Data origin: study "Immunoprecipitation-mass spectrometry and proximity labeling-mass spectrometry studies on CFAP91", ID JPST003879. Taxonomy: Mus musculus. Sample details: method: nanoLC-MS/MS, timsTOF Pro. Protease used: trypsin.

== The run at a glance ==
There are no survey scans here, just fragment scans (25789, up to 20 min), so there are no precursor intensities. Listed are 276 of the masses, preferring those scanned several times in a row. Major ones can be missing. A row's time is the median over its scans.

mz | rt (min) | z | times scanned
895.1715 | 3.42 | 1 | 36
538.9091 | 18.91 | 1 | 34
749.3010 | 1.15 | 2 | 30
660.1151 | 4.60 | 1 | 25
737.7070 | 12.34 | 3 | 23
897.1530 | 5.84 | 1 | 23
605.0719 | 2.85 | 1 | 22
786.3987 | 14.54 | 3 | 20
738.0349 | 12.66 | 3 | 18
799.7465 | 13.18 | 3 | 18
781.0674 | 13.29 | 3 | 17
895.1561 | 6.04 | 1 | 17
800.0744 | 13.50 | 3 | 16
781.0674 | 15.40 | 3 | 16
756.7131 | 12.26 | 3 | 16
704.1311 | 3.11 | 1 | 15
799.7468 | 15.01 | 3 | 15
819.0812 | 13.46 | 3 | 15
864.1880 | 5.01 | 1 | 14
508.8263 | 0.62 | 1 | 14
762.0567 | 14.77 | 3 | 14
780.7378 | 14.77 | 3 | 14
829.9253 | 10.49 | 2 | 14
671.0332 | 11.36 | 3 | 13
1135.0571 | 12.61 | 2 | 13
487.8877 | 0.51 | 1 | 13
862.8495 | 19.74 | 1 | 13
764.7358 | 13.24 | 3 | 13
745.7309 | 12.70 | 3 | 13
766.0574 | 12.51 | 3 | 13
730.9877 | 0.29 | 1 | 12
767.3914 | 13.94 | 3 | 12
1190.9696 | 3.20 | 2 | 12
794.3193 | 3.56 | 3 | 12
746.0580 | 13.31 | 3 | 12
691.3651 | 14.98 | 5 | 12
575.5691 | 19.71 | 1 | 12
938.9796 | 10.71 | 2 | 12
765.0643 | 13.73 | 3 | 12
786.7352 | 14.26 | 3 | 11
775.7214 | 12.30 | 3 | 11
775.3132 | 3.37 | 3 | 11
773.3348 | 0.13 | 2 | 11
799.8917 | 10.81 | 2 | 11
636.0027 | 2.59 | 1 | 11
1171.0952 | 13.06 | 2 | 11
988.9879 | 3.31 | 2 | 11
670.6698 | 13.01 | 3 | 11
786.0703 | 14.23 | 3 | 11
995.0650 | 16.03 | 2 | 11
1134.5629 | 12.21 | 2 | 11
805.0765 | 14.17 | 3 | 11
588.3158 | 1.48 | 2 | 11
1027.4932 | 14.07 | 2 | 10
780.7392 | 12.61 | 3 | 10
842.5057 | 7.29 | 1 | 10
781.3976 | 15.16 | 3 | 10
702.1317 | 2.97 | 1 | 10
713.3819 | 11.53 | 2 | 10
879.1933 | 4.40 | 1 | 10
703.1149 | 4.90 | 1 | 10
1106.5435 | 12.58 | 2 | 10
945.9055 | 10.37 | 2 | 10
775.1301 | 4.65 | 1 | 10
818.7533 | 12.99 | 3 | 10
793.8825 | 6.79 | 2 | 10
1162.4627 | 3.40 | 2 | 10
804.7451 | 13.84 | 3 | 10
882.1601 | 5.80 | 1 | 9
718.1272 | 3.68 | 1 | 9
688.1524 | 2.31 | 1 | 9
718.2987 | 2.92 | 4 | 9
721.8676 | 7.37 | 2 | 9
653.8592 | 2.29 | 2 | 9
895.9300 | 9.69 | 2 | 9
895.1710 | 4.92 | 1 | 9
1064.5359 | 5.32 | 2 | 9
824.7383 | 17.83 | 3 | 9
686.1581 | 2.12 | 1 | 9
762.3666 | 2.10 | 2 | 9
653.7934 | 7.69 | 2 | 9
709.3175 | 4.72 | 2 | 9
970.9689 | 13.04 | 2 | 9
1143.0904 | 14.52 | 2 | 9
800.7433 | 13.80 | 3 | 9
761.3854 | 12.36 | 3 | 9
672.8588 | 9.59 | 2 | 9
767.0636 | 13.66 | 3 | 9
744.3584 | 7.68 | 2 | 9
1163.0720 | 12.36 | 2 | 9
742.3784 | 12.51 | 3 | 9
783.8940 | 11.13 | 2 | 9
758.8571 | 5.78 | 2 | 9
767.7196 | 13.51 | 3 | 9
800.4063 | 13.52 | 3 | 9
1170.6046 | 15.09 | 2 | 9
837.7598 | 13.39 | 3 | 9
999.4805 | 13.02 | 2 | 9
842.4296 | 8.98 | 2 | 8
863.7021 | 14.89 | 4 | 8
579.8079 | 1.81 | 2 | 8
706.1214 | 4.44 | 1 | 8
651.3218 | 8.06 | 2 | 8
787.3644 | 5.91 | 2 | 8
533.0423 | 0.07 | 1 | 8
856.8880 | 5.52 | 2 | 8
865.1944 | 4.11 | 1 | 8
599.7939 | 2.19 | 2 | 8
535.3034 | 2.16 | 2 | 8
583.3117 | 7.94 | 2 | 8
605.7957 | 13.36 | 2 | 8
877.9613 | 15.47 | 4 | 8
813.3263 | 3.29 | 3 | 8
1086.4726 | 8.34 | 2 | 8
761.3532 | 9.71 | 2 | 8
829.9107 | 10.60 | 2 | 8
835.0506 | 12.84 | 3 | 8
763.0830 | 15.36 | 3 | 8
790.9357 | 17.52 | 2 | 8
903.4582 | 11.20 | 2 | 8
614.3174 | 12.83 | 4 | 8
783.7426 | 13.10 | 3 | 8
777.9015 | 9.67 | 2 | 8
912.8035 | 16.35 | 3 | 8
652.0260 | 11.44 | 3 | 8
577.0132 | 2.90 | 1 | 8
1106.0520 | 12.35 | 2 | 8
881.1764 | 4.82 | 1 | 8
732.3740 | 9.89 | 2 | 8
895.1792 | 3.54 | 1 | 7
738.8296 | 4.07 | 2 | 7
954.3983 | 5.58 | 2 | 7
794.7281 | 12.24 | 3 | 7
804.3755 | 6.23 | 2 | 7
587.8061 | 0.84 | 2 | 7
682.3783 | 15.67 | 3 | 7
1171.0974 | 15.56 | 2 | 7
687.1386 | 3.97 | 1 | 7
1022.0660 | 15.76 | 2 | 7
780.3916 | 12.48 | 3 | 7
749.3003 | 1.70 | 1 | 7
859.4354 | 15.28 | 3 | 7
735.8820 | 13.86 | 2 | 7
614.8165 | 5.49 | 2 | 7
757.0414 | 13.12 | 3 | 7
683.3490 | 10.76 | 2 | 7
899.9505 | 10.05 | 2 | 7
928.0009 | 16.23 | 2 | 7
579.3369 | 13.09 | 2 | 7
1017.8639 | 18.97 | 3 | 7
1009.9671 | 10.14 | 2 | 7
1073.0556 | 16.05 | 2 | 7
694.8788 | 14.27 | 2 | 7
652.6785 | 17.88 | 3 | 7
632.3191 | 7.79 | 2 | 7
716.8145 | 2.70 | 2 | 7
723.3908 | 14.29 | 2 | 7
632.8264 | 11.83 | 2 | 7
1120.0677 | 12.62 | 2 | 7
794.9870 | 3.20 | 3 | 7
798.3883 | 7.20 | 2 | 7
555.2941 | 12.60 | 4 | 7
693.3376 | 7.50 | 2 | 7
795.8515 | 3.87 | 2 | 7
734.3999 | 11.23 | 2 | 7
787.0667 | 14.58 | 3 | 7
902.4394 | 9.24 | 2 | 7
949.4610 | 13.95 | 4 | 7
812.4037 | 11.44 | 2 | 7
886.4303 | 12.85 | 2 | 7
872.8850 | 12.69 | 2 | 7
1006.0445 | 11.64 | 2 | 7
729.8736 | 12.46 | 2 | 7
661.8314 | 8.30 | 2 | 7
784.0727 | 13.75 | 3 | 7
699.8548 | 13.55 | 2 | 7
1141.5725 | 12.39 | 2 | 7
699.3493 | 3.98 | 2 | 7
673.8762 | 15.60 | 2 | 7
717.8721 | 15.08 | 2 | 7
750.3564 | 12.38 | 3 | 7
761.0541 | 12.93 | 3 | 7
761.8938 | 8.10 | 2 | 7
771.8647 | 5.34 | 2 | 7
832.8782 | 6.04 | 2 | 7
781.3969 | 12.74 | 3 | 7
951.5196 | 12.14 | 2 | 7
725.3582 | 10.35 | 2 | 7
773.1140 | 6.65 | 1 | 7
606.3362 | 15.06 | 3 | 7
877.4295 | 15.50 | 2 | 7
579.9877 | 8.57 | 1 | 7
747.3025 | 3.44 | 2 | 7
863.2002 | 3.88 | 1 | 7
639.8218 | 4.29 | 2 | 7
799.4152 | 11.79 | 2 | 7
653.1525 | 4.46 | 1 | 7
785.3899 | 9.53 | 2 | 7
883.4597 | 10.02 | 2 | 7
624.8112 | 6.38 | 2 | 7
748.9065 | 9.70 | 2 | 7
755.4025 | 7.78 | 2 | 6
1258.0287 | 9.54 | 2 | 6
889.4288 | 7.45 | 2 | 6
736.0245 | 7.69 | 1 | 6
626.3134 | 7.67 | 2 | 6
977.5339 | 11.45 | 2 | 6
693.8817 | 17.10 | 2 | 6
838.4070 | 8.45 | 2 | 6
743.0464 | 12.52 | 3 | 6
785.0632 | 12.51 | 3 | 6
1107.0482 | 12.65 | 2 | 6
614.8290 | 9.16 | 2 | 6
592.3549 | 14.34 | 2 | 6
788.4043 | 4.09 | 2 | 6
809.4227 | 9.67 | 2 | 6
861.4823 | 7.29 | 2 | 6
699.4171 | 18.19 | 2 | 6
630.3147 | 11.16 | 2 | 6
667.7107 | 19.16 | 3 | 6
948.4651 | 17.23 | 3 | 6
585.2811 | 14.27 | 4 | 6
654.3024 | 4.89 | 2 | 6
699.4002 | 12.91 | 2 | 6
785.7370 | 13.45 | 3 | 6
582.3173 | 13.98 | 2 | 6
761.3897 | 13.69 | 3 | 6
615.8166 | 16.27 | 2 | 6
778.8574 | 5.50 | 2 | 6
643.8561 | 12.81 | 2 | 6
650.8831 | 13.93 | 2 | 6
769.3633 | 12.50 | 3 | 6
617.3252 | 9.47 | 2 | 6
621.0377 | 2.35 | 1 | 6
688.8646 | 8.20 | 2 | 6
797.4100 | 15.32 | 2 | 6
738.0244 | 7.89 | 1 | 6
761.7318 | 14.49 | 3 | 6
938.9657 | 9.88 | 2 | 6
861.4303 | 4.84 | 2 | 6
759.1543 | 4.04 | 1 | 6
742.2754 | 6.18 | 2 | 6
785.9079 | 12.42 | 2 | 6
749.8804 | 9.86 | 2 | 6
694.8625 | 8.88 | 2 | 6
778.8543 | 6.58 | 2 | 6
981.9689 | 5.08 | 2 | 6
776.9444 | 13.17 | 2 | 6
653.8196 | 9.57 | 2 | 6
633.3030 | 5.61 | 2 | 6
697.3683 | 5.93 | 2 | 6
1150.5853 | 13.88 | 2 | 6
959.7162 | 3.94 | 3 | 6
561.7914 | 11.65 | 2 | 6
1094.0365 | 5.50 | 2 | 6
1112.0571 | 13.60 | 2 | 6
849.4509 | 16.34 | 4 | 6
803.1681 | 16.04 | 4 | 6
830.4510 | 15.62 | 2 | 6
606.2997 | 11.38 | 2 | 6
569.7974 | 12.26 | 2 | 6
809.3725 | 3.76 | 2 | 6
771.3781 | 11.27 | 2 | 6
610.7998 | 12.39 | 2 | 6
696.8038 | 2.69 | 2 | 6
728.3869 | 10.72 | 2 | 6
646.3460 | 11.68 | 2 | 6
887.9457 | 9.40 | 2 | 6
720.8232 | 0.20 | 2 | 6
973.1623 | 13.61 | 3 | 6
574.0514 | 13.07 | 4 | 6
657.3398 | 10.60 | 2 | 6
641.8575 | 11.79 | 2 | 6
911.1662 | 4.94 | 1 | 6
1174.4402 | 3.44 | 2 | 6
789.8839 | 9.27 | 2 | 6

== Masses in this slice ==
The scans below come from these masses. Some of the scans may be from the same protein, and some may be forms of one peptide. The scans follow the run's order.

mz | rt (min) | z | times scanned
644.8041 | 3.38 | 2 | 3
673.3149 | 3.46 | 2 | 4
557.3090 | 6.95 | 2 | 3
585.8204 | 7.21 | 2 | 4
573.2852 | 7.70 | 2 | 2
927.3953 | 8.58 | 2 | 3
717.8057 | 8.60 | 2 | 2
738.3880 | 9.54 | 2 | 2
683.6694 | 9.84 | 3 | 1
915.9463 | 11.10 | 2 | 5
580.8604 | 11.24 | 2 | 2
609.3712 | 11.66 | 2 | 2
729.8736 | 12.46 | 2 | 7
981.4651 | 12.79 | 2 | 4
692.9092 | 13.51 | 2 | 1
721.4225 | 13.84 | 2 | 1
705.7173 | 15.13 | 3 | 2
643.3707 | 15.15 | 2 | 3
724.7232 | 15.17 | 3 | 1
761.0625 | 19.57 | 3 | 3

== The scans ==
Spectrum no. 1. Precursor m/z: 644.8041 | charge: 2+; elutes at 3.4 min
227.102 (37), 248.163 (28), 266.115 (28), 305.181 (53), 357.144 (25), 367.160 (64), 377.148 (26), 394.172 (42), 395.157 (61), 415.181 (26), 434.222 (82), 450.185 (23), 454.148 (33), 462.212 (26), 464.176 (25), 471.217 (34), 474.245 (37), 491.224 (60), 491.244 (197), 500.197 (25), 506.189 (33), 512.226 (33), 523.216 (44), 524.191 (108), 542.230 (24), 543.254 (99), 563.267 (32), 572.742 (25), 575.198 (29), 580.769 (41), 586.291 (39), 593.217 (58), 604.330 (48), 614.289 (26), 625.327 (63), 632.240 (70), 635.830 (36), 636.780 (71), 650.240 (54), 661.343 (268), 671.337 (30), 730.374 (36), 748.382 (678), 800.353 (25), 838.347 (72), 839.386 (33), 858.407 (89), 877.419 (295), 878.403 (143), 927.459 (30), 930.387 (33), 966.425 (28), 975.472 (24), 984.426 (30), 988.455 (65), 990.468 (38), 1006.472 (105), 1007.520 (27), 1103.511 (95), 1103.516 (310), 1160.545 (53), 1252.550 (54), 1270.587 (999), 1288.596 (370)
Best candidate: QGPEESGLGEGTK
P(correct): 99%
Protein: Unconventional myosin-XVIIIa (Myo18a, Q9JMH9)
Peak labels:
748.382  y8
1288.596  p
1103.516  y11
877.419  y9
661.343  y7
491.244  y5
524.191  b5-NH3
1006.472  y10
543.254  y11-H2O 2+
434.222  y4
838.347  b9-NH3
988.455  y10-H2O
395.157  b4-NH3
305.181  y3
1160.545  y12
604.330  y6
523.216  b5-H2O
394.172  b4-H2O
580.769  y12 2+
227.102  int PE
730.374  y8-H2O
984.426  b10
266.115  b3-NH3
966.425  b10-H2O
248.163  y2
500.197  int PEESG

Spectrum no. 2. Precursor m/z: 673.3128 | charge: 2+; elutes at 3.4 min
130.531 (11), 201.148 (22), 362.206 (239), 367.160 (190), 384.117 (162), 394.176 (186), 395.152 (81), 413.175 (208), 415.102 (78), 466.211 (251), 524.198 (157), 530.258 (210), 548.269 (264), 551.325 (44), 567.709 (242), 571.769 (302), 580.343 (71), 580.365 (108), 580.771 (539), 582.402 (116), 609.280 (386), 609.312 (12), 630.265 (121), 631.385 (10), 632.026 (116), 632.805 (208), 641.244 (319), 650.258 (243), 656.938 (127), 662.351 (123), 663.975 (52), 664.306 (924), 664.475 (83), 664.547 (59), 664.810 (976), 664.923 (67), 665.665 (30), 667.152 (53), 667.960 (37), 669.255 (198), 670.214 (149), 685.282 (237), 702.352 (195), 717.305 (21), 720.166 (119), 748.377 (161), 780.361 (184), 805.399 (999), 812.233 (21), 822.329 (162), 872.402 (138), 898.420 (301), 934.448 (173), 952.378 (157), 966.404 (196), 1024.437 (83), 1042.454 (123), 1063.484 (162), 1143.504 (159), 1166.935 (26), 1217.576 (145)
Best candidate: QGPEESGLGE[Carbamidomethyl]GTK
P(correct): 30%
Lower-ranked matches: QGPEESGLGEGTK[Carbamidomethyl] 10%; none of these 60%
The peaks do not settle the modification site.
Protein: Unconventional myosin-XVIIIa (Myo18a, Q9JMH9), if the peptide is right
Peak labels (best match):
805.399  y8
664.810  p-NH3 2+
664.306  p-H2O 2+
580.771  y11 2+
609.280  y12 2+
571.769  y11-H2O 2+
548.269  y5
685.282  b7
530.258  y5-H2O
394.176  b4-H2O
780.361  b8-H2O
934.448  y9
1063.484  y10
1143.504  y11-NH3
524.198  b5-NH3
1217.576  y12
1024.437  b10-NH3
395.152  b4-NH3

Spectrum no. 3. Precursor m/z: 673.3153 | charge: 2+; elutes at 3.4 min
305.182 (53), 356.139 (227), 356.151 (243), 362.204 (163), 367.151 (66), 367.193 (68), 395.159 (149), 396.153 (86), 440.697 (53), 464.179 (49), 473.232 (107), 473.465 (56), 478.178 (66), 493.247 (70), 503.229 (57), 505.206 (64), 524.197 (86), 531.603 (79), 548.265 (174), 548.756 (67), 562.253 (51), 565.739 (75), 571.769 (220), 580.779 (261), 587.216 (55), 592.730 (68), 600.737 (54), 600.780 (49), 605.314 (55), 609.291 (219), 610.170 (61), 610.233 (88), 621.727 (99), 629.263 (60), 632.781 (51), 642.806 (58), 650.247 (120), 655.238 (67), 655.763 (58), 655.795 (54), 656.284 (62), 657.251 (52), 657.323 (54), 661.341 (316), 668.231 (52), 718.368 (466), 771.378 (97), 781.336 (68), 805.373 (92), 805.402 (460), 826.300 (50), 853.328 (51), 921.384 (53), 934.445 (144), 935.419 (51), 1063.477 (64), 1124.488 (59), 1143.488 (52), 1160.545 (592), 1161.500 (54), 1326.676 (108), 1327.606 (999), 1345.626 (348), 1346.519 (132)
Best candidate: QGPEESGLGE[Carbamidomethyl]GTK
P(correct): 35%
Lower-ranked matches: QGPEESGLGEGTK[Carbamidomethyl] 30%; none of these 35%
The peaks do not settle the modification site.
Protein: Unconventional myosin-XVIIIa (Myo18a, Q9JMH9), if the peptide is right
Peak labels (best match):
1160.545  y11
718.368  y7
805.402  y8
1345.626  p
661.341  y6
580.779  y11 2+
571.769  y11-H2O 2+
609.291  y12 2+
548.265  y5
395.159  b4-NH3
934.445  y9
473.232  y4-H2O
524.197  b5-NH3
781.336  b8-NH3
1063.477  y10
305.182  y3
600.780  y12-NH3 2+

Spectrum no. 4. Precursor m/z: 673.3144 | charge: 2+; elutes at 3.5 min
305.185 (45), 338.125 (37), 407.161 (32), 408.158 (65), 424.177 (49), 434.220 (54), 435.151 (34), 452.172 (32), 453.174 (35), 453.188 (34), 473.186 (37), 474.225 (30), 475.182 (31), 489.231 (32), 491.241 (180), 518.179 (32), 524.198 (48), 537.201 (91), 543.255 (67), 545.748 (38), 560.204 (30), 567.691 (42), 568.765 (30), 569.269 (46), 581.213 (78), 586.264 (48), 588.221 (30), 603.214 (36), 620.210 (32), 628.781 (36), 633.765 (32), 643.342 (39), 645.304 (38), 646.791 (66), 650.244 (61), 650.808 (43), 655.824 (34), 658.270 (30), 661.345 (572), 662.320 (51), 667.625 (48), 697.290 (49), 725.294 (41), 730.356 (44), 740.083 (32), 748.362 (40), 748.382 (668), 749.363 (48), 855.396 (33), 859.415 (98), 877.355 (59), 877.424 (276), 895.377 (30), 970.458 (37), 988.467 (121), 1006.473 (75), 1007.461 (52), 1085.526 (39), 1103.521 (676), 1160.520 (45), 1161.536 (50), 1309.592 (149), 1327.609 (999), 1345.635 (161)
Best candidate: unknown

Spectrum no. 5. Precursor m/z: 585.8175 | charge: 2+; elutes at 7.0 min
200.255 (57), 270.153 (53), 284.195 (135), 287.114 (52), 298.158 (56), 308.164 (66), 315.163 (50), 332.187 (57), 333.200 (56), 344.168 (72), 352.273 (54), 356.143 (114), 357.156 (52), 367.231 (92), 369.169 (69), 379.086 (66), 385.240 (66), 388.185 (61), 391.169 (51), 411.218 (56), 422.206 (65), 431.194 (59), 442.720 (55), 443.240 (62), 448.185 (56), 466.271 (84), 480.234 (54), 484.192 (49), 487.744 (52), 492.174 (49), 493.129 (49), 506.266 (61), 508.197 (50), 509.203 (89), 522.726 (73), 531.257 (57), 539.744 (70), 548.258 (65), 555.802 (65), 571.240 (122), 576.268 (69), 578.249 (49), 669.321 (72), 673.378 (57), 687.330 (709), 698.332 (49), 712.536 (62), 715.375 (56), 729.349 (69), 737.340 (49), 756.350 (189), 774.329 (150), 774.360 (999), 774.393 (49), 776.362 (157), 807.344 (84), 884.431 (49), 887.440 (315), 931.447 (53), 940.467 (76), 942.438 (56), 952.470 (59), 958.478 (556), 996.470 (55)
Best candidate: VLAISPEEQK[Carbamidomethyl]
P(correct): 15%
Lower-ranked matches: VLAISPEE[Carbamidomethyl]QK 10%; VLAISPE[Carbamidomethyl]EQK 10%; none of these 65%
The peaks do not settle the modification site.
Protein: Unconventional myosin-XVIIIa (Myo18a, Q9JMH9), if the peptide is right
Peak labels (best match):
774.360  y6
687.330  y5
958.478  y8
887.440  y7
756.350  y6-H2O
284.195  b3
356.143  int PEE
940.467  y8-H2O
669.321  y5-H2O
344.168  y5 2+
385.240  int LAIS
332.187  y2
315.163  y2-NH3

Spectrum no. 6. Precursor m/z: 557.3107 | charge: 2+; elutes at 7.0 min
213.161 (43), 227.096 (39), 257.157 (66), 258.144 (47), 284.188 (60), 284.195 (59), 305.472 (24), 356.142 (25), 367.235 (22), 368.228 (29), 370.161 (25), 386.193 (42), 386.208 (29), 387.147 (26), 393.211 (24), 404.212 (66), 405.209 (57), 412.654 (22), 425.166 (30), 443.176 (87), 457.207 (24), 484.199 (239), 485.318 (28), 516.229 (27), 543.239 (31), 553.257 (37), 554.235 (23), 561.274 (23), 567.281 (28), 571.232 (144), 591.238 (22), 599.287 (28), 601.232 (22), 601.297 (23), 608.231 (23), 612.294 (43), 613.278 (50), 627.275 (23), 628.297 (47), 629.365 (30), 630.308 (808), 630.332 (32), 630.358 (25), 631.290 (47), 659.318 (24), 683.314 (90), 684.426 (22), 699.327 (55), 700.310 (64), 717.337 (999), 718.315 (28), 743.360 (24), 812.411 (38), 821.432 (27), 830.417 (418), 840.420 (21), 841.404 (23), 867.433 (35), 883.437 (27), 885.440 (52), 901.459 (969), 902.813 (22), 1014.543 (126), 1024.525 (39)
Best candidate: VLAISPEEQK
P(correct): 99%
Protein: Unconventional myosin-XVIIIa (Myo18a, Q9JMH9)
Peak labels:
717.337  y6
901.459  y8
630.308  y5
830.417  y7
484.199  int PEEQ
1014.543  y9
443.176  int SPEE
404.212  y3
257.157  y2-H2O
700.310  y6-NH3
284.195  b3
699.327  y6-H2O
613.278  y5-NH3
258.144  y2-NH3
612.294  y5-H2O
213.161  b2
812.411  y7-H2O
821.432  b8-H2O
516.229  y4-NH3
387.147  int EEQ
356.142  int PEE

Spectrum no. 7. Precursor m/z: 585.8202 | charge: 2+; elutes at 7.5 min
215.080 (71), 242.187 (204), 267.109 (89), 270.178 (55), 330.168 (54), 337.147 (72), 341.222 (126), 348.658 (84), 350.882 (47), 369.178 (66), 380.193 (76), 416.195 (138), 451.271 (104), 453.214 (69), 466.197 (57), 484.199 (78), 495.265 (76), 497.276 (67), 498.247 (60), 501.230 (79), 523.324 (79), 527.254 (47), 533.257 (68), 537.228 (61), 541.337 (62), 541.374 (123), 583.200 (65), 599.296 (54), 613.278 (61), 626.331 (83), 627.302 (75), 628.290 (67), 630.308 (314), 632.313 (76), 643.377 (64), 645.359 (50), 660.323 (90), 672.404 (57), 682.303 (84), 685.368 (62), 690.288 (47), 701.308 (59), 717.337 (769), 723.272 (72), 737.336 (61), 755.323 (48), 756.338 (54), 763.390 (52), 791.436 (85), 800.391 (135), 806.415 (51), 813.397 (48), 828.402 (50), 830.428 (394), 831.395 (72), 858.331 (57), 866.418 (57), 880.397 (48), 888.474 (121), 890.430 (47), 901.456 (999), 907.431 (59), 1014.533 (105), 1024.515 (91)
Against scan 6, this peptide measures about 57.02 Da heavier. The peaks in common include that scan's y5, y6, y7, y8 and y9. Moved by the same mass: scan 6's b2 to 270.178, b3 to 341.222.
Best candidate: [Carbamidomethyl]-VLAISPEEQK
P(correct): 85%
Lower-ranked matches: none of these 15%
Protein: Unconventional myosin-XVIIIa (Myo18a, Q9JMH9)
Peak labels:
901.456  y8
717.337  y6
830.428  y7
630.308  y5
242.187  a2
341.222  b3
1014.533  y9
1024.515  b9
523.324  b5-H2O
484.199  int PEEQ
533.257  y4
541.337  b5
613.278  y5-NH3
270.178  b2
813.397  y7-NH3

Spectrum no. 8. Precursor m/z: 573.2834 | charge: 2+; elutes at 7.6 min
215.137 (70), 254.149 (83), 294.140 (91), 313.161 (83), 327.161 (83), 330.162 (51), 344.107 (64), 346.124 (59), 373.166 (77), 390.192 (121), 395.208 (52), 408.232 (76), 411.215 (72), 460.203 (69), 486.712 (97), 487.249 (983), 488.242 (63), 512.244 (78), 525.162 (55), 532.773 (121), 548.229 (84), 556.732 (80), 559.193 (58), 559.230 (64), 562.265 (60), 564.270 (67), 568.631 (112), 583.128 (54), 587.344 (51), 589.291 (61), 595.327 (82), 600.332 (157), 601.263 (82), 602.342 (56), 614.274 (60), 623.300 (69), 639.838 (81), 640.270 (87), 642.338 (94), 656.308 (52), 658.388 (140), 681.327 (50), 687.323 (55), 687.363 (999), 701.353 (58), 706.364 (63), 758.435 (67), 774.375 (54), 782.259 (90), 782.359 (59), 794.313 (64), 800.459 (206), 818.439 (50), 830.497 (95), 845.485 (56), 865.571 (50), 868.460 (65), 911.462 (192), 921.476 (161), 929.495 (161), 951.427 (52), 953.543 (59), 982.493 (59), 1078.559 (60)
Best candidate: SEELSLPE[Carbamidomethyl]GK
P(correct): 70%
Lower-ranked matches: none of these 30%
Protein: Unconventional myosin-XVIIIa (Myo18a, Q9JMH9), if the peptide is right
Peak labels:
687.363  y6
487.249  y4
800.459  y7
929.495  y8
600.332  y5
390.192  y3
373.166  y3-NH3
346.124  b3
330.162  int ELS

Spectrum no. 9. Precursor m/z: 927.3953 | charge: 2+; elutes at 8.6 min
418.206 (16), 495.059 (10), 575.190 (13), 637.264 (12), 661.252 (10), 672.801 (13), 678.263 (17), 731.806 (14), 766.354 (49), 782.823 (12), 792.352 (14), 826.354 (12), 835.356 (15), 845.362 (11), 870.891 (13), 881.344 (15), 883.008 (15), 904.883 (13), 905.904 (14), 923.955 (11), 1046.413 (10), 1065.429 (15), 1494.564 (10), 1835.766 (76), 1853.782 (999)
Best candidate: [Carbamidomethyl]-GASFEELC[Carbamidomethyl]HNYAQDR
P(correct): 25%
Lower-ranked matches: none of these 75%
Protein: Unconventional myosin-XVIIIa (Myo18a, Q9JMH9), if the peptide is right
Peak labels:
1853.782  p
766.354  y6
678.263  b6
418.206  y3
782.823  b13 2+
826.354  y13-NH3 2+
1046.413  y8-NH3

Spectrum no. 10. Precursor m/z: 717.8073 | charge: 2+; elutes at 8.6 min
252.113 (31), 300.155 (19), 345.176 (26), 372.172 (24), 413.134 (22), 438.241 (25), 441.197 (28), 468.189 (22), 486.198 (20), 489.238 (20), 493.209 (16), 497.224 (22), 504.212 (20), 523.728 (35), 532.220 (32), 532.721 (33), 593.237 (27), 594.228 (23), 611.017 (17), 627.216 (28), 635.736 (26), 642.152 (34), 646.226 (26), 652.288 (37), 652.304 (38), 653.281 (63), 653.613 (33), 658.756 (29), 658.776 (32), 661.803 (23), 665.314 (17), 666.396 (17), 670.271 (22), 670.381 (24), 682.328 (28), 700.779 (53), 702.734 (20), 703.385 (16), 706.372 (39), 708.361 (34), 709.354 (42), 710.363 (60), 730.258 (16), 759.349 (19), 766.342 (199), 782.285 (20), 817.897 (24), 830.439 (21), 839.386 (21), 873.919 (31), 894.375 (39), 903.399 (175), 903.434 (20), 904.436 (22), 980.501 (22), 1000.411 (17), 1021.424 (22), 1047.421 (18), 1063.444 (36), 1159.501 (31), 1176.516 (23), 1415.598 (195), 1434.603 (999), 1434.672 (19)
Best candidate: EELC[Carbamidomethyl]HNYAQDR
P(correct): 99%
Protein: Unconventional myosin-XVIIIa (Myo18a, Q9JMH9)
Peak labels:
1434.603  p
766.342  y6
903.399  y7
653.281  y10 2+
652.304  y5
1063.444  y8
532.721  y8 2+ isotope
532.220  y8 2+
1159.501  y9-NH3
372.172  b3
1176.516  y9
489.238  y4

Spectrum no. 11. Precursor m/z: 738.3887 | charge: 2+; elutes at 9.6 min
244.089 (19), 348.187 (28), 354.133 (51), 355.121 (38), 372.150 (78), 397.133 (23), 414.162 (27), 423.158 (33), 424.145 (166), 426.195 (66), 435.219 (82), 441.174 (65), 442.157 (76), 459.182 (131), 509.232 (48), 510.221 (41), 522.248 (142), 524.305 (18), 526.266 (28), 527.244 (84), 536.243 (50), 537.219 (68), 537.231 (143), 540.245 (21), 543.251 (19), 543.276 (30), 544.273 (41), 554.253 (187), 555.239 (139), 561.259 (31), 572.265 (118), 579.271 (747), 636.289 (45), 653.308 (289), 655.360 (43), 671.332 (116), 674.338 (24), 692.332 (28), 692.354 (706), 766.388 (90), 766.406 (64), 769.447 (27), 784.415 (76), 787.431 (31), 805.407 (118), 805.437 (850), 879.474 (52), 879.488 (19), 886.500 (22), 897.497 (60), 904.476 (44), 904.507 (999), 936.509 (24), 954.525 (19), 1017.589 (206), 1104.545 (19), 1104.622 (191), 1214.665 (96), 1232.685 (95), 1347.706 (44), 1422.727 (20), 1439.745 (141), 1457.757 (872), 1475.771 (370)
Best candidate: QDQSIVLLGSSGSGK
P(correct): 99%
Protein: Unconventional myosin-XVIIIa (Myo18a, Q9JMH9)
Peak labels:
904.507  y10
805.437  y9
579.271  y7
692.354  y8
1475.771  p
1017.589  y11
1104.622  y12
554.253  b5-H2O
522.248  y6
555.239  b5-NH3
459.182  b4
572.265  b5
671.332  b6
1214.665  y13-H2O
1232.685  y13
435.219  y5
372.150  b3
442.157  b4-NH3
784.415  b7
441.174  b4-H2O
766.406  b7-H2O
897.497  b8
1347.706  y14
544.273  a5
355.121  b3-NH3
561.259  y7-H2O
787.431  y9-H2O
348.187  y4
936.509  b9-H2O
674.338  y8-H2O
886.500  y10-H2O
954.525  b9
244.089  b2
879.488  b8-H2O

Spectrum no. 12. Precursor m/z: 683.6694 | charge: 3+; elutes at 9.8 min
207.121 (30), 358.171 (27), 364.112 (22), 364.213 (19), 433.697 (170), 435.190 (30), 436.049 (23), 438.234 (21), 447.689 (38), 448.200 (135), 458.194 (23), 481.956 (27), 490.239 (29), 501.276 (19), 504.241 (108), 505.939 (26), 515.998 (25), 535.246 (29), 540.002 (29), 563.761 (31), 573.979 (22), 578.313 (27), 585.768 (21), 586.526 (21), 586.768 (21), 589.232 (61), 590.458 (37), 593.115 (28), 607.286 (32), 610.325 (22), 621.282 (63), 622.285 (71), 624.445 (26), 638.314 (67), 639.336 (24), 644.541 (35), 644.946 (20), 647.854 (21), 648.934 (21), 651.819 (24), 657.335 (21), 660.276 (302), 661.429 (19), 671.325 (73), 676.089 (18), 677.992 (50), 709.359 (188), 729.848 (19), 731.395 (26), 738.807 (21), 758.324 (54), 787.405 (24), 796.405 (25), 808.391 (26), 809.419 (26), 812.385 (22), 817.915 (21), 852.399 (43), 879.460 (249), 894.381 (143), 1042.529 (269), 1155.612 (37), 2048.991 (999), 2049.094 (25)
Best candidate: [Carbamidomethyl]-REDMAPHIYAVAQTAYR
P(correct): 55%
Lower-ranked matches: RED[Carbamidomethyl]MAPHIYAVAQTAYR 10%; RE[Carbamidomethyl]DMAPHIYAVAQTAYR 5%; none of these 30%
The peaks do not settle the modification site.
Protein: Unconventional myosin-XVIIIa (Myo18a, Q9JMH9), if the peptide is right
Peak labels (best match):
2048.991  p
660.276  b5
1042.529  y9
879.460  y8
709.359  y6
894.381  b7
504.241  b8 2+
638.314  y5
621.282  b10 2+
589.232  b4
677.992  p-NH3 3+
447.689  b7 2+
1155.612  y10
578.313  y10 2+
796.405  y14 2+
787.405  y14-H2O 2+
458.194  b3
812.385  b14-NH3 2+
585.768  b9 2+

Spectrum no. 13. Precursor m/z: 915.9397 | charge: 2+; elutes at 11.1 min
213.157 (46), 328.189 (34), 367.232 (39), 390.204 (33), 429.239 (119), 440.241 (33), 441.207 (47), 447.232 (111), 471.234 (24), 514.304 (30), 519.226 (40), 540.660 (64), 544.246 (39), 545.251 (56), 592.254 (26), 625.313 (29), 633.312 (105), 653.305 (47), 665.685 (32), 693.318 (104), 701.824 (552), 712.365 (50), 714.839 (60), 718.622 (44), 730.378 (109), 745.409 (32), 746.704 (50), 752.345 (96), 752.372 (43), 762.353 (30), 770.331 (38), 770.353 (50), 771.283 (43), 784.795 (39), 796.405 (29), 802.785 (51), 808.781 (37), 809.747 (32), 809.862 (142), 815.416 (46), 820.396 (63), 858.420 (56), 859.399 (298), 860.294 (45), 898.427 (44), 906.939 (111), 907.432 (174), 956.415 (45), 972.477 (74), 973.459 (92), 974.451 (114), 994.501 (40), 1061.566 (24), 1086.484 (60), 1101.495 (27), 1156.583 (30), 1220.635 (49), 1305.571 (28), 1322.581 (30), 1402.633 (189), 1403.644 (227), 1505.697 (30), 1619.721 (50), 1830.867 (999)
Best candidate: IVDTPGFQNPEWGGSAR
P(correct): 99%
Protein: Unconventional myosin-XVIIIa (Myo18a, Q9JMH9)
Peak labels:
1830.867  p
701.824  y13 2+
859.399  y8
1403.644  y13 isotope
1402.633  y13
907.432  p-NH3 2+
809.862  y15 2+
429.239  b4
447.232  y5
906.939  p-H2O 2+
730.378  b7
633.312  y6
693.318  y13-NH3 2+
752.345  y14 2+
973.459  y9
972.477  b9
858.420  b8
712.365  b7-H2O
653.305  y12 2+
213.157  b2
956.415  y9-NH3
544.246  int PGFQN
328.189  b3
390.204  y4
762.353  y7
1101.495  y10

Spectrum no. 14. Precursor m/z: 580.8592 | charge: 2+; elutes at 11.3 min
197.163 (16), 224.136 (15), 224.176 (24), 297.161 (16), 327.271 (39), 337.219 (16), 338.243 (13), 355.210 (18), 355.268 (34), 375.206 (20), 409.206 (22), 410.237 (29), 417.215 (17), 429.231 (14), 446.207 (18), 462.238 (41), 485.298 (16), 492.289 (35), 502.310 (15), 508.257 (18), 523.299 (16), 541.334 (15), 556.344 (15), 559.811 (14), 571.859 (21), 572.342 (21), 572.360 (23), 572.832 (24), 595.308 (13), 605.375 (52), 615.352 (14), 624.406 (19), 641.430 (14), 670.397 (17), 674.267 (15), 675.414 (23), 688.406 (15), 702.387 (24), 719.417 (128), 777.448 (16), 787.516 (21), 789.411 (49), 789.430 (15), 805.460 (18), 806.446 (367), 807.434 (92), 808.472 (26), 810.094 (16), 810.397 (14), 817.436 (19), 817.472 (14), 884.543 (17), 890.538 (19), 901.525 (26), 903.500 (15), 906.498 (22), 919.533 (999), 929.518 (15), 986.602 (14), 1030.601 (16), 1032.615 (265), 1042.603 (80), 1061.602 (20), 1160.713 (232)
Best candidate: KIISNLFLGR
P(correct): 99%
Protein: Unconventional myosin-XVIIIa (Myo18a, Q9JMH9)
Peak labels:
919.533  y8
806.446  y7
1032.615  y9
1160.713  p
719.417  y6
605.375  y5
327.271  a3
492.289  y4
355.268  b3
901.525  y8-H2O
224.176  b2-H2O
702.387  y6-NH3
572.360  p-H2O 2+ isotope
571.859  p-H2O 2+
572.342  p-NH3 2+
556.344  b5
789.430  y7-NH3
986.602  b9
338.243  b3-NH3

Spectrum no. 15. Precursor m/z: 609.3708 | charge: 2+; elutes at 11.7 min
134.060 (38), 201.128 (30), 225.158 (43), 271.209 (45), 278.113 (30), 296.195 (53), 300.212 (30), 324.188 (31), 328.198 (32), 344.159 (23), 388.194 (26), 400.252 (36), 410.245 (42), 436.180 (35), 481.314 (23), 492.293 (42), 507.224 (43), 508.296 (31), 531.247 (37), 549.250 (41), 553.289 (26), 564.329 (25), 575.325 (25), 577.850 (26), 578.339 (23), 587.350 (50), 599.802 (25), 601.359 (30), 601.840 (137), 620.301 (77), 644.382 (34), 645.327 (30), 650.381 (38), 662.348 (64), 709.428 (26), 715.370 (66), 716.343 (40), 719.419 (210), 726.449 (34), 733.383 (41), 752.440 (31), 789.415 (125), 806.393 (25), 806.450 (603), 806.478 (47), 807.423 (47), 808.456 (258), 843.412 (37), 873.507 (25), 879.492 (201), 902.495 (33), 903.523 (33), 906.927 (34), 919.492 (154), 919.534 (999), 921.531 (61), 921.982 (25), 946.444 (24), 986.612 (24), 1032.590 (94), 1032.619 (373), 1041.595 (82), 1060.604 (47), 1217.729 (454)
Compared with scan 14, this peptide measures about 57.02 Da heavier. The peaks in common include scan 14's y4, y6, y7, y8 and y9.
Best candidate: [Carbamidomethyl]-KIISNLFLGR
P(correct): 70%
Lower-ranked matches: K[Carbamidomethyl]IISNLFLGR 20%
The peaks do not settle the modification site.
Protein: Unconventional myosin-XVIIIa (Myo18a, Q9JMH9)
Peak labels (best match):
919.534  y8
806.450  y7
1217.729  p
1032.619  y9
719.419  y6
271.209  a2
492.293  y4
726.449  b6
328.198  y3-NH3
508.296  y9-NH3 2+
709.428  b6-NH3
986.612  b8
481.314  b4-H2O

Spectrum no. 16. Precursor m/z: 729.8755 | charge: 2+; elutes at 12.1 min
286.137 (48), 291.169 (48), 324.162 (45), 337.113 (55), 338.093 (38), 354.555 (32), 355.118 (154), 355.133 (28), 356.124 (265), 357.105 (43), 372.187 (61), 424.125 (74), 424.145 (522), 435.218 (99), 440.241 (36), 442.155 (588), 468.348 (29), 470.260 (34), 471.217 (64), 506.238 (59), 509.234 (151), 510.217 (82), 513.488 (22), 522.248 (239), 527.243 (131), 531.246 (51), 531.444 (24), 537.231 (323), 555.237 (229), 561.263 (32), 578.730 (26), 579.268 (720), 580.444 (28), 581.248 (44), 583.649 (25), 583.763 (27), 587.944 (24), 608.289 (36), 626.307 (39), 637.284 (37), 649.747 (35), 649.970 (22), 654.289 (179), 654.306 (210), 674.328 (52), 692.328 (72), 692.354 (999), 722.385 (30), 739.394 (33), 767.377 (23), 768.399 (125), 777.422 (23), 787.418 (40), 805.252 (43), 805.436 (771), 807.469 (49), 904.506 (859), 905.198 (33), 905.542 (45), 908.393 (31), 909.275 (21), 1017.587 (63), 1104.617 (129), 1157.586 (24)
Relative to scan 11, the neutral mass is about 17.03 Da lighter. Shared peaks include scan 11's y5, y6, y7, y8, y9, y10, y11 and y12. Moved by the same mass: scan 11's b4 to 442.155, b5 to 555.237, b6 to 654.306.
Best candidate: [Gln->pyro-Glu]-QDQSIVLLGSSGSGK
P(correct): 99%
Protein: Unconventional myosin-XVIIIa (Myo18a, Q9JMH9)
Peak labels:
692.354  y8
904.506  y10
805.436  y9
579.268  y7
442.155  b4
424.145  b4-H2O
537.231  b5-H2O
522.248  y6
555.237  b5
654.306  b6
527.243  a5
1104.617  y12
435.218  y5
1017.587  y11
337.113  b3-H2O
626.307  a6
338.093  b3-NH3
637.284  b6-NH3
561.263  y7-H2O

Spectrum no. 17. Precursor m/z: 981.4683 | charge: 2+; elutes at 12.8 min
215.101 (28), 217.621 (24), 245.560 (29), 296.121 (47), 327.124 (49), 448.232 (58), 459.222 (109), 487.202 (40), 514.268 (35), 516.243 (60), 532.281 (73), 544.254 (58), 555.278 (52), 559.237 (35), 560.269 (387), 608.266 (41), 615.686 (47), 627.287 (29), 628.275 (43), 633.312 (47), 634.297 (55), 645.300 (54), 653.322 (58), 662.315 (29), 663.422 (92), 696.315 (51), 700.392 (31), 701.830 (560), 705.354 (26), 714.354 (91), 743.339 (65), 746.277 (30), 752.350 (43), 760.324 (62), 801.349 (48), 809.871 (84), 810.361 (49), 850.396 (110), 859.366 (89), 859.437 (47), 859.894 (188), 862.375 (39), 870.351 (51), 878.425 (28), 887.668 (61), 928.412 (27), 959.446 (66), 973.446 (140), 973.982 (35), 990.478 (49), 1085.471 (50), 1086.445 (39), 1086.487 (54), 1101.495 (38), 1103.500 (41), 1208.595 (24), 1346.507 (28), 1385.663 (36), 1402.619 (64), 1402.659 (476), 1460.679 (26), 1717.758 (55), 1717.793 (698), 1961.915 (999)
Against scan 13, this peptide measures about 131.06 Da heavier. The peaks in common include scan 13's y6, y9, y10, y13, y13 2+, y14 2+ and y15 2+.
Best candidate: MIVDTPGFQNPEWGGSAR
P(correct): 99%
Protein: Unconventional myosin-XVIIIa (Myo18a, Q9JMH9)
Peak labels:
1961.915  p
1717.793  y16
701.830  y13 2+
1402.659  y13
560.269  b5
973.446  y9
850.396  y16-H2O 2+
459.222  b4
714.354  b7
809.871  y15 2+
532.281  a5
743.339  y14-H2O 2+
544.254  int PGFQN
1086.487  b10-NH3
801.349  y15-NH3 2+
633.312  y6
752.350  y14 2+
1103.500  b10
1101.495  y10
215.101  int VD

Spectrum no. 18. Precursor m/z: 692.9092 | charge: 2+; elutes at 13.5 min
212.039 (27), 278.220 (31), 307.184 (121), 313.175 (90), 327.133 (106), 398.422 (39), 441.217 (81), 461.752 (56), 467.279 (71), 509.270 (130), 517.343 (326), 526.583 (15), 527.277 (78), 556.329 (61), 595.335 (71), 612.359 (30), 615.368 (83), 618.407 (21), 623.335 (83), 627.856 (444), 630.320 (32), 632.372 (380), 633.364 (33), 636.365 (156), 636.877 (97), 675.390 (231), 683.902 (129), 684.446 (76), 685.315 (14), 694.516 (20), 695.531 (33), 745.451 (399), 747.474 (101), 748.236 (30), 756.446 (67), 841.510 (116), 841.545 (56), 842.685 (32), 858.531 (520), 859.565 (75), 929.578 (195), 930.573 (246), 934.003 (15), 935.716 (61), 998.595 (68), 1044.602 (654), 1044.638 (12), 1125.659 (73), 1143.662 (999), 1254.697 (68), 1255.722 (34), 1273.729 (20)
Best candidate: LQVDALIDTIKR
P(correct): 99%
Protein: Unconventional myosin-XVIIIa (Myo18a, Q9JMH9)
Peak labels:
1143.662  y10
1044.602  y9
858.531  y7
627.856  y11-NH3 2+
745.451  y6
632.372  y5
517.343  y4
929.578  y8
636.365  y11 2+
509.270  b5-H2O
683.902  p-H2O 2+
841.510  y7-NH3
623.335  b6-NH3
527.277  b5
1125.659  y10-H2O
1254.697  y11-NH3

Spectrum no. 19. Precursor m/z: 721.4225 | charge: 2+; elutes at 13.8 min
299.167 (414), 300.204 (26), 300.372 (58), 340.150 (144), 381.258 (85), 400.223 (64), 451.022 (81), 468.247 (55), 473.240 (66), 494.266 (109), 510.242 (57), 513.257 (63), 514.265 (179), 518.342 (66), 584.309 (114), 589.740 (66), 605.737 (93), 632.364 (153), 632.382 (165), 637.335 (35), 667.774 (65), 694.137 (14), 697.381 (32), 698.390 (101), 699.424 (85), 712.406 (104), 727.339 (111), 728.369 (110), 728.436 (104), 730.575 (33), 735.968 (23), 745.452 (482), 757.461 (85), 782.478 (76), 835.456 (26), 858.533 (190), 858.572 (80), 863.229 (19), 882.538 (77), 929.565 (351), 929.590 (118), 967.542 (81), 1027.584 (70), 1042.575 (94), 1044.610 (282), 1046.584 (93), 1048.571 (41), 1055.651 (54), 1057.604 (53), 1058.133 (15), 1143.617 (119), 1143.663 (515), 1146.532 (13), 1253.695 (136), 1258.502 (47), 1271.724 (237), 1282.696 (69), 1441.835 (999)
Compared with scan 18, this peptide measures about 57.03 Da heavier. Recurring here: scan 18's y5, y6, y7, y8, y9 and y10. Moved by the same mass: that scan's b5 to 584.309.
Best candidate: [Carbamidomethyl]-LQVDALIDTIKR
P(correct): 80%
Lower-ranked matches: none of these 20%
Protein: Unconventional myosin-XVIIIa (Myo18a, Q9JMH9), if the peptide is right
Peak labels:
1143.663  y10
745.452  y6
299.167  b2
1044.610  y9
1271.724  y11
858.533  y7
632.364  y5
1253.695  y11-H2O
929.590  y8
584.309  b5
712.406  p-H2O 2+
728.436  y6-NH3
1027.584  y9-NH3
513.257  b4
697.381  b6

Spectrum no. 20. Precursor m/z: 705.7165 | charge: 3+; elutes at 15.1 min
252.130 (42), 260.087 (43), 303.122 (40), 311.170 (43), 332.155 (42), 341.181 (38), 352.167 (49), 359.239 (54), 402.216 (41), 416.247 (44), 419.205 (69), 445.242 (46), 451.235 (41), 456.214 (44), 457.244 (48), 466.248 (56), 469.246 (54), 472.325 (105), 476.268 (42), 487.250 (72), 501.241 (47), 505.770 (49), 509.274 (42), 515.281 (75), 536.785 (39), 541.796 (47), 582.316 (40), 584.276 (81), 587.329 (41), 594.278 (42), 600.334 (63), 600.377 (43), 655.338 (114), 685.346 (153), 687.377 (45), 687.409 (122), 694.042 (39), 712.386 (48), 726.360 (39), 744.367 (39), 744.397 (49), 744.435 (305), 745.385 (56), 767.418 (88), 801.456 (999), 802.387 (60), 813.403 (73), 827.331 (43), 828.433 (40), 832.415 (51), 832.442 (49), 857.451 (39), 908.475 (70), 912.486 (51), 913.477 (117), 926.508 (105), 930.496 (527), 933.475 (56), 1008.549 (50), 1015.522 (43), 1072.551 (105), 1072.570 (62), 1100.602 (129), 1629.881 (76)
Best candidate: AGSATVLSGSIAGLEGGSQLALR
P(correct): 99%
Protein: Unconventional myosin-XVIIIa (Myo18a, Q9JMH9)
Peak labels:
801.456  y8
930.496  y9
744.435  y7
1100.602  y11
687.409  y6
913.477  y9-NH3
472.325  y4
926.508  b11-H2O
813.403  b10-H2O
487.250  b6
600.334  b7
1072.570  b13
359.239  y3
469.246  b6-H2O
912.486  y9-H2O
744.397  b9
457.244  y9-NH3 2+
541.796  y11-H2O 2+
687.377  b8
600.377  y5
1015.522  b12
582.316  b7-H2O

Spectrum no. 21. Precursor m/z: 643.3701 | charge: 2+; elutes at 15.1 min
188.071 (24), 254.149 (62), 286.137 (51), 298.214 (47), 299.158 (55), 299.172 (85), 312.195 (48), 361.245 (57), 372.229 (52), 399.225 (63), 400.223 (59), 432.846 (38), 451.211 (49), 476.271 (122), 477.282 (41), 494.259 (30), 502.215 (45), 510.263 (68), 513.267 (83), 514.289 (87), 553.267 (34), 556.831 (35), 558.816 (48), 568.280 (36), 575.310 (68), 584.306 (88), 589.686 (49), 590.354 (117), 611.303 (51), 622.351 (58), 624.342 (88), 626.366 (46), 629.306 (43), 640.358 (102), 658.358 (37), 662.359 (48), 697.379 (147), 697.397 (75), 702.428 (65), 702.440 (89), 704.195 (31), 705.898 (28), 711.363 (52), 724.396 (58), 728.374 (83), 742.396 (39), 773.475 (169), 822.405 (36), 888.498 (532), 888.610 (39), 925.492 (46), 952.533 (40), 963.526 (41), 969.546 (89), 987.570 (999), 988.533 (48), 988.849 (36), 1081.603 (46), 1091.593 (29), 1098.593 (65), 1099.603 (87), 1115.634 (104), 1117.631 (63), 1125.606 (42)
Best candidate: [Carbamidomethyl]-LQVDALIDTIK
P(correct): 85%
Lower-ranked matches: none of these 15%
Protein: Unconventional myosin-XVIIIa (Myo18a, Q9JMH9)
Peak labels:
987.570  y9
888.498  y8
773.475  y7
476.271  y4
1115.634  y10
702.440  y6
969.546  y9-H2O
584.306  b5
1099.603  y10-NH3 isotope
299.172  b2
513.267  b4
697.397  b6
1098.593  y10-NH3
399.225  int VDAL
361.245  y3
298.214  int ALI
925.492  b8

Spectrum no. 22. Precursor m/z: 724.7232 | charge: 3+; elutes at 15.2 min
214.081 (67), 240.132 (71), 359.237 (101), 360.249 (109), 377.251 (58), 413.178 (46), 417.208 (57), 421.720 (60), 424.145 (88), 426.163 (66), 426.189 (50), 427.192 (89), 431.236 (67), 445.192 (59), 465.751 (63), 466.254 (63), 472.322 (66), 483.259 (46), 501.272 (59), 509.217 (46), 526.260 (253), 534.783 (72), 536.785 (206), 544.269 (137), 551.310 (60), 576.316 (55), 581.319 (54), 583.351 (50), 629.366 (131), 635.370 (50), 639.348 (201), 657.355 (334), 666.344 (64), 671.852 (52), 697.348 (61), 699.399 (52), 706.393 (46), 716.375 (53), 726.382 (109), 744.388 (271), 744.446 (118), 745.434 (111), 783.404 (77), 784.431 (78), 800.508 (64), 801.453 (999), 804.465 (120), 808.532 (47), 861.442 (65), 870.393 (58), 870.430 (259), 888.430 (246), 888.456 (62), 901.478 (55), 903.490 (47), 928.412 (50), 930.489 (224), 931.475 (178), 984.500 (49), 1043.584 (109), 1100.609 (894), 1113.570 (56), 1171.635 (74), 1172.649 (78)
Relative to scan 20, this peptide measures about 57.02 Da heavier. Recurring here: that scan's y3, y4, y7, y8, y9 and y11. Moved by the same mass: scan 20's b6 to 544.269, b7 to 657.355, b8 to 744.388.
Best candidate: [Carbamidomethyl]-AGSATVLSGSIAGLEGGSQLALR
P(correct): 55%
Lower-ranked matches: none of these 45%
Protein: Unconventional myosin-XVIIIa (Myo18a, Q9JMH9), if the peptide is right
Peak labels:
801.453  y8
1100.609  y11
657.355  b7
744.388  b8
870.430  b10-H2O
526.260  b6-H2O
888.430  b10
930.489  y9
639.348  b7-H2O
544.269  b6
744.446  y7
726.382  b8-H2O
1043.584  y10
359.237  y3
427.192  b5-H2O
784.431  y8-NH3
783.404  b9-H2O
1171.635  y12
472.322  y4
466.254  y9 2+ isotope
465.751  y9 2+
583.351  y5-NH3

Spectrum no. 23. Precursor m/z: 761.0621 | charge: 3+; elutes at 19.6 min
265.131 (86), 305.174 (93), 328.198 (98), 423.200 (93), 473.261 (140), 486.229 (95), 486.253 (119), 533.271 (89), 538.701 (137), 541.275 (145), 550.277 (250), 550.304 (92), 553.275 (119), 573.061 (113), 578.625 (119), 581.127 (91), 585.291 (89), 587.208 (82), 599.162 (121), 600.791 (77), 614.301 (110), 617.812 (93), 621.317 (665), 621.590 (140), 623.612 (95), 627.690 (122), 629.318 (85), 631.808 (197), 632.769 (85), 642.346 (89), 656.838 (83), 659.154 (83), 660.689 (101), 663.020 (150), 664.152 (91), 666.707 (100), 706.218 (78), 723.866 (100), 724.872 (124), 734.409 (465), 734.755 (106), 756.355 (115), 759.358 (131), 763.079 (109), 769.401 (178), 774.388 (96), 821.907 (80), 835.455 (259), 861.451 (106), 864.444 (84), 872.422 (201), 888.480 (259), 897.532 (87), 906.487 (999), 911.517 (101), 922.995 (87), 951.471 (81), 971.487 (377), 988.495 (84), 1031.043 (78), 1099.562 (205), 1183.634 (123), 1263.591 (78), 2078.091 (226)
Best candidate: TTSFQH[Carbamidomethyl]LVQYLATIAGTSGTK
P(correct): 50%
Lower-ranked matches: [Carbamidomethyl]-TTSFQHLVQYLATIAGTSGTK 25%; none of these 25%
The peaks do not settle the modification site.
Protein: Unconventional myosin-XVIIIa (Myo18a, Q9JMH9), if the peptide is right
Peak labels (best match):
906.487  y10
621.317  y7
734.409  y8
971.487  b8
835.455  y9
888.480  y10-H2O
550.277  y6
1099.562  b9
872.422  b7
631.808  b10 2+
541.275  b9-H2O 2+
486.253  b8 2+
723.866  b12 2+
774.388  b13 2+
922.995  y17 2+
1031.043  y19-H2O 2+

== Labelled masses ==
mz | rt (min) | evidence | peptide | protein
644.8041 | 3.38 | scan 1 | QGPEESGLGEGTK | Myo18a
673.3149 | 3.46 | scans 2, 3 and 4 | QGPEESGLGE[Carbamidomethyl]GTK (only a guess) | Myo18a, if the peptide is right
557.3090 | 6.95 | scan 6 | VLAISPEEQK | Myo18a
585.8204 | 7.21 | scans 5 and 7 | [Carbamidomethyl]-VLAISPEEQK | Myo18a
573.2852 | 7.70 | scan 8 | SEELSLPE[Carbamidomethyl]GK (uncertain) | Myo18a, if the peptide is right
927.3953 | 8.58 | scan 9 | [Carbamidomethyl]-GASFEELC[Carbamidomethyl]HNYAQDR (only a guess) | Myo18a, if the peptide is right
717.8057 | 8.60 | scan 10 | EELC[Carbamidomethyl]HNYAQDR | Myo18a
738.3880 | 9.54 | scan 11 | QDQSIVLLGSSGSGK | Myo18a
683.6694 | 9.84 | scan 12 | [Carbamidomethyl]-REDMAPHIYAVAQTAYR (uncertain) | Myo18a, if the peptide is right
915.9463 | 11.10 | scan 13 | IVDTPGFQNPEWGGSAR | Myo18a
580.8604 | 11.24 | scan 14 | KIISNLFLGR | Myo18a
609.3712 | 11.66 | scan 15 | [Carbamidomethyl]-KIISNLFLGR (site uncertain) | Myo18a
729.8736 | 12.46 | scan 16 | [Gln->pyro-Glu]-QDQSIVLLGSSGSGK | Myo18a
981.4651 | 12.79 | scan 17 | MIVDTPGFQNPEWGGSAR | Myo18a
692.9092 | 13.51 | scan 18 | LQVDALIDTIKR | Myo18a
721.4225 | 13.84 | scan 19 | [Carbamidomethyl]-LQVDALIDTIKR (uncertain) | Myo18a, if the peptide is right
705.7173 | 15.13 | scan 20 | AGSATVLSGSIAGLEGGSQLALR | Myo18a
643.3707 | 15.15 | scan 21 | [Carbamidomethyl]-LQVDALIDTIK | Myo18a
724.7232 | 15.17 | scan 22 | [Carbamidomethyl]-AGSATVLSGSIAGLEGGSQLALR (uncertain) | Myo18a, if the peptide is right
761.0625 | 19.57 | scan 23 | TTSFQH[Carbamidomethyl]LVQYLATIAGTSGTK (only a guess) | Myo18a, if the peptide is right

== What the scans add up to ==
- Scans 1, 6, 7, 10, 11, 13, 14, 15, 16, 17, 18, 20 and 21: 10 peptides of Unconventional myosin-XVIIIa (Myo18a, Q9JMH9). These scans cover residues 490-504, 651-660, 731-743, 784-801, 806-816, 964-996 and 1023-1034 of its 2050 residues. Scans 2, 3, 5, 8, 9, 12, 19, 22 and 23 may belong here too.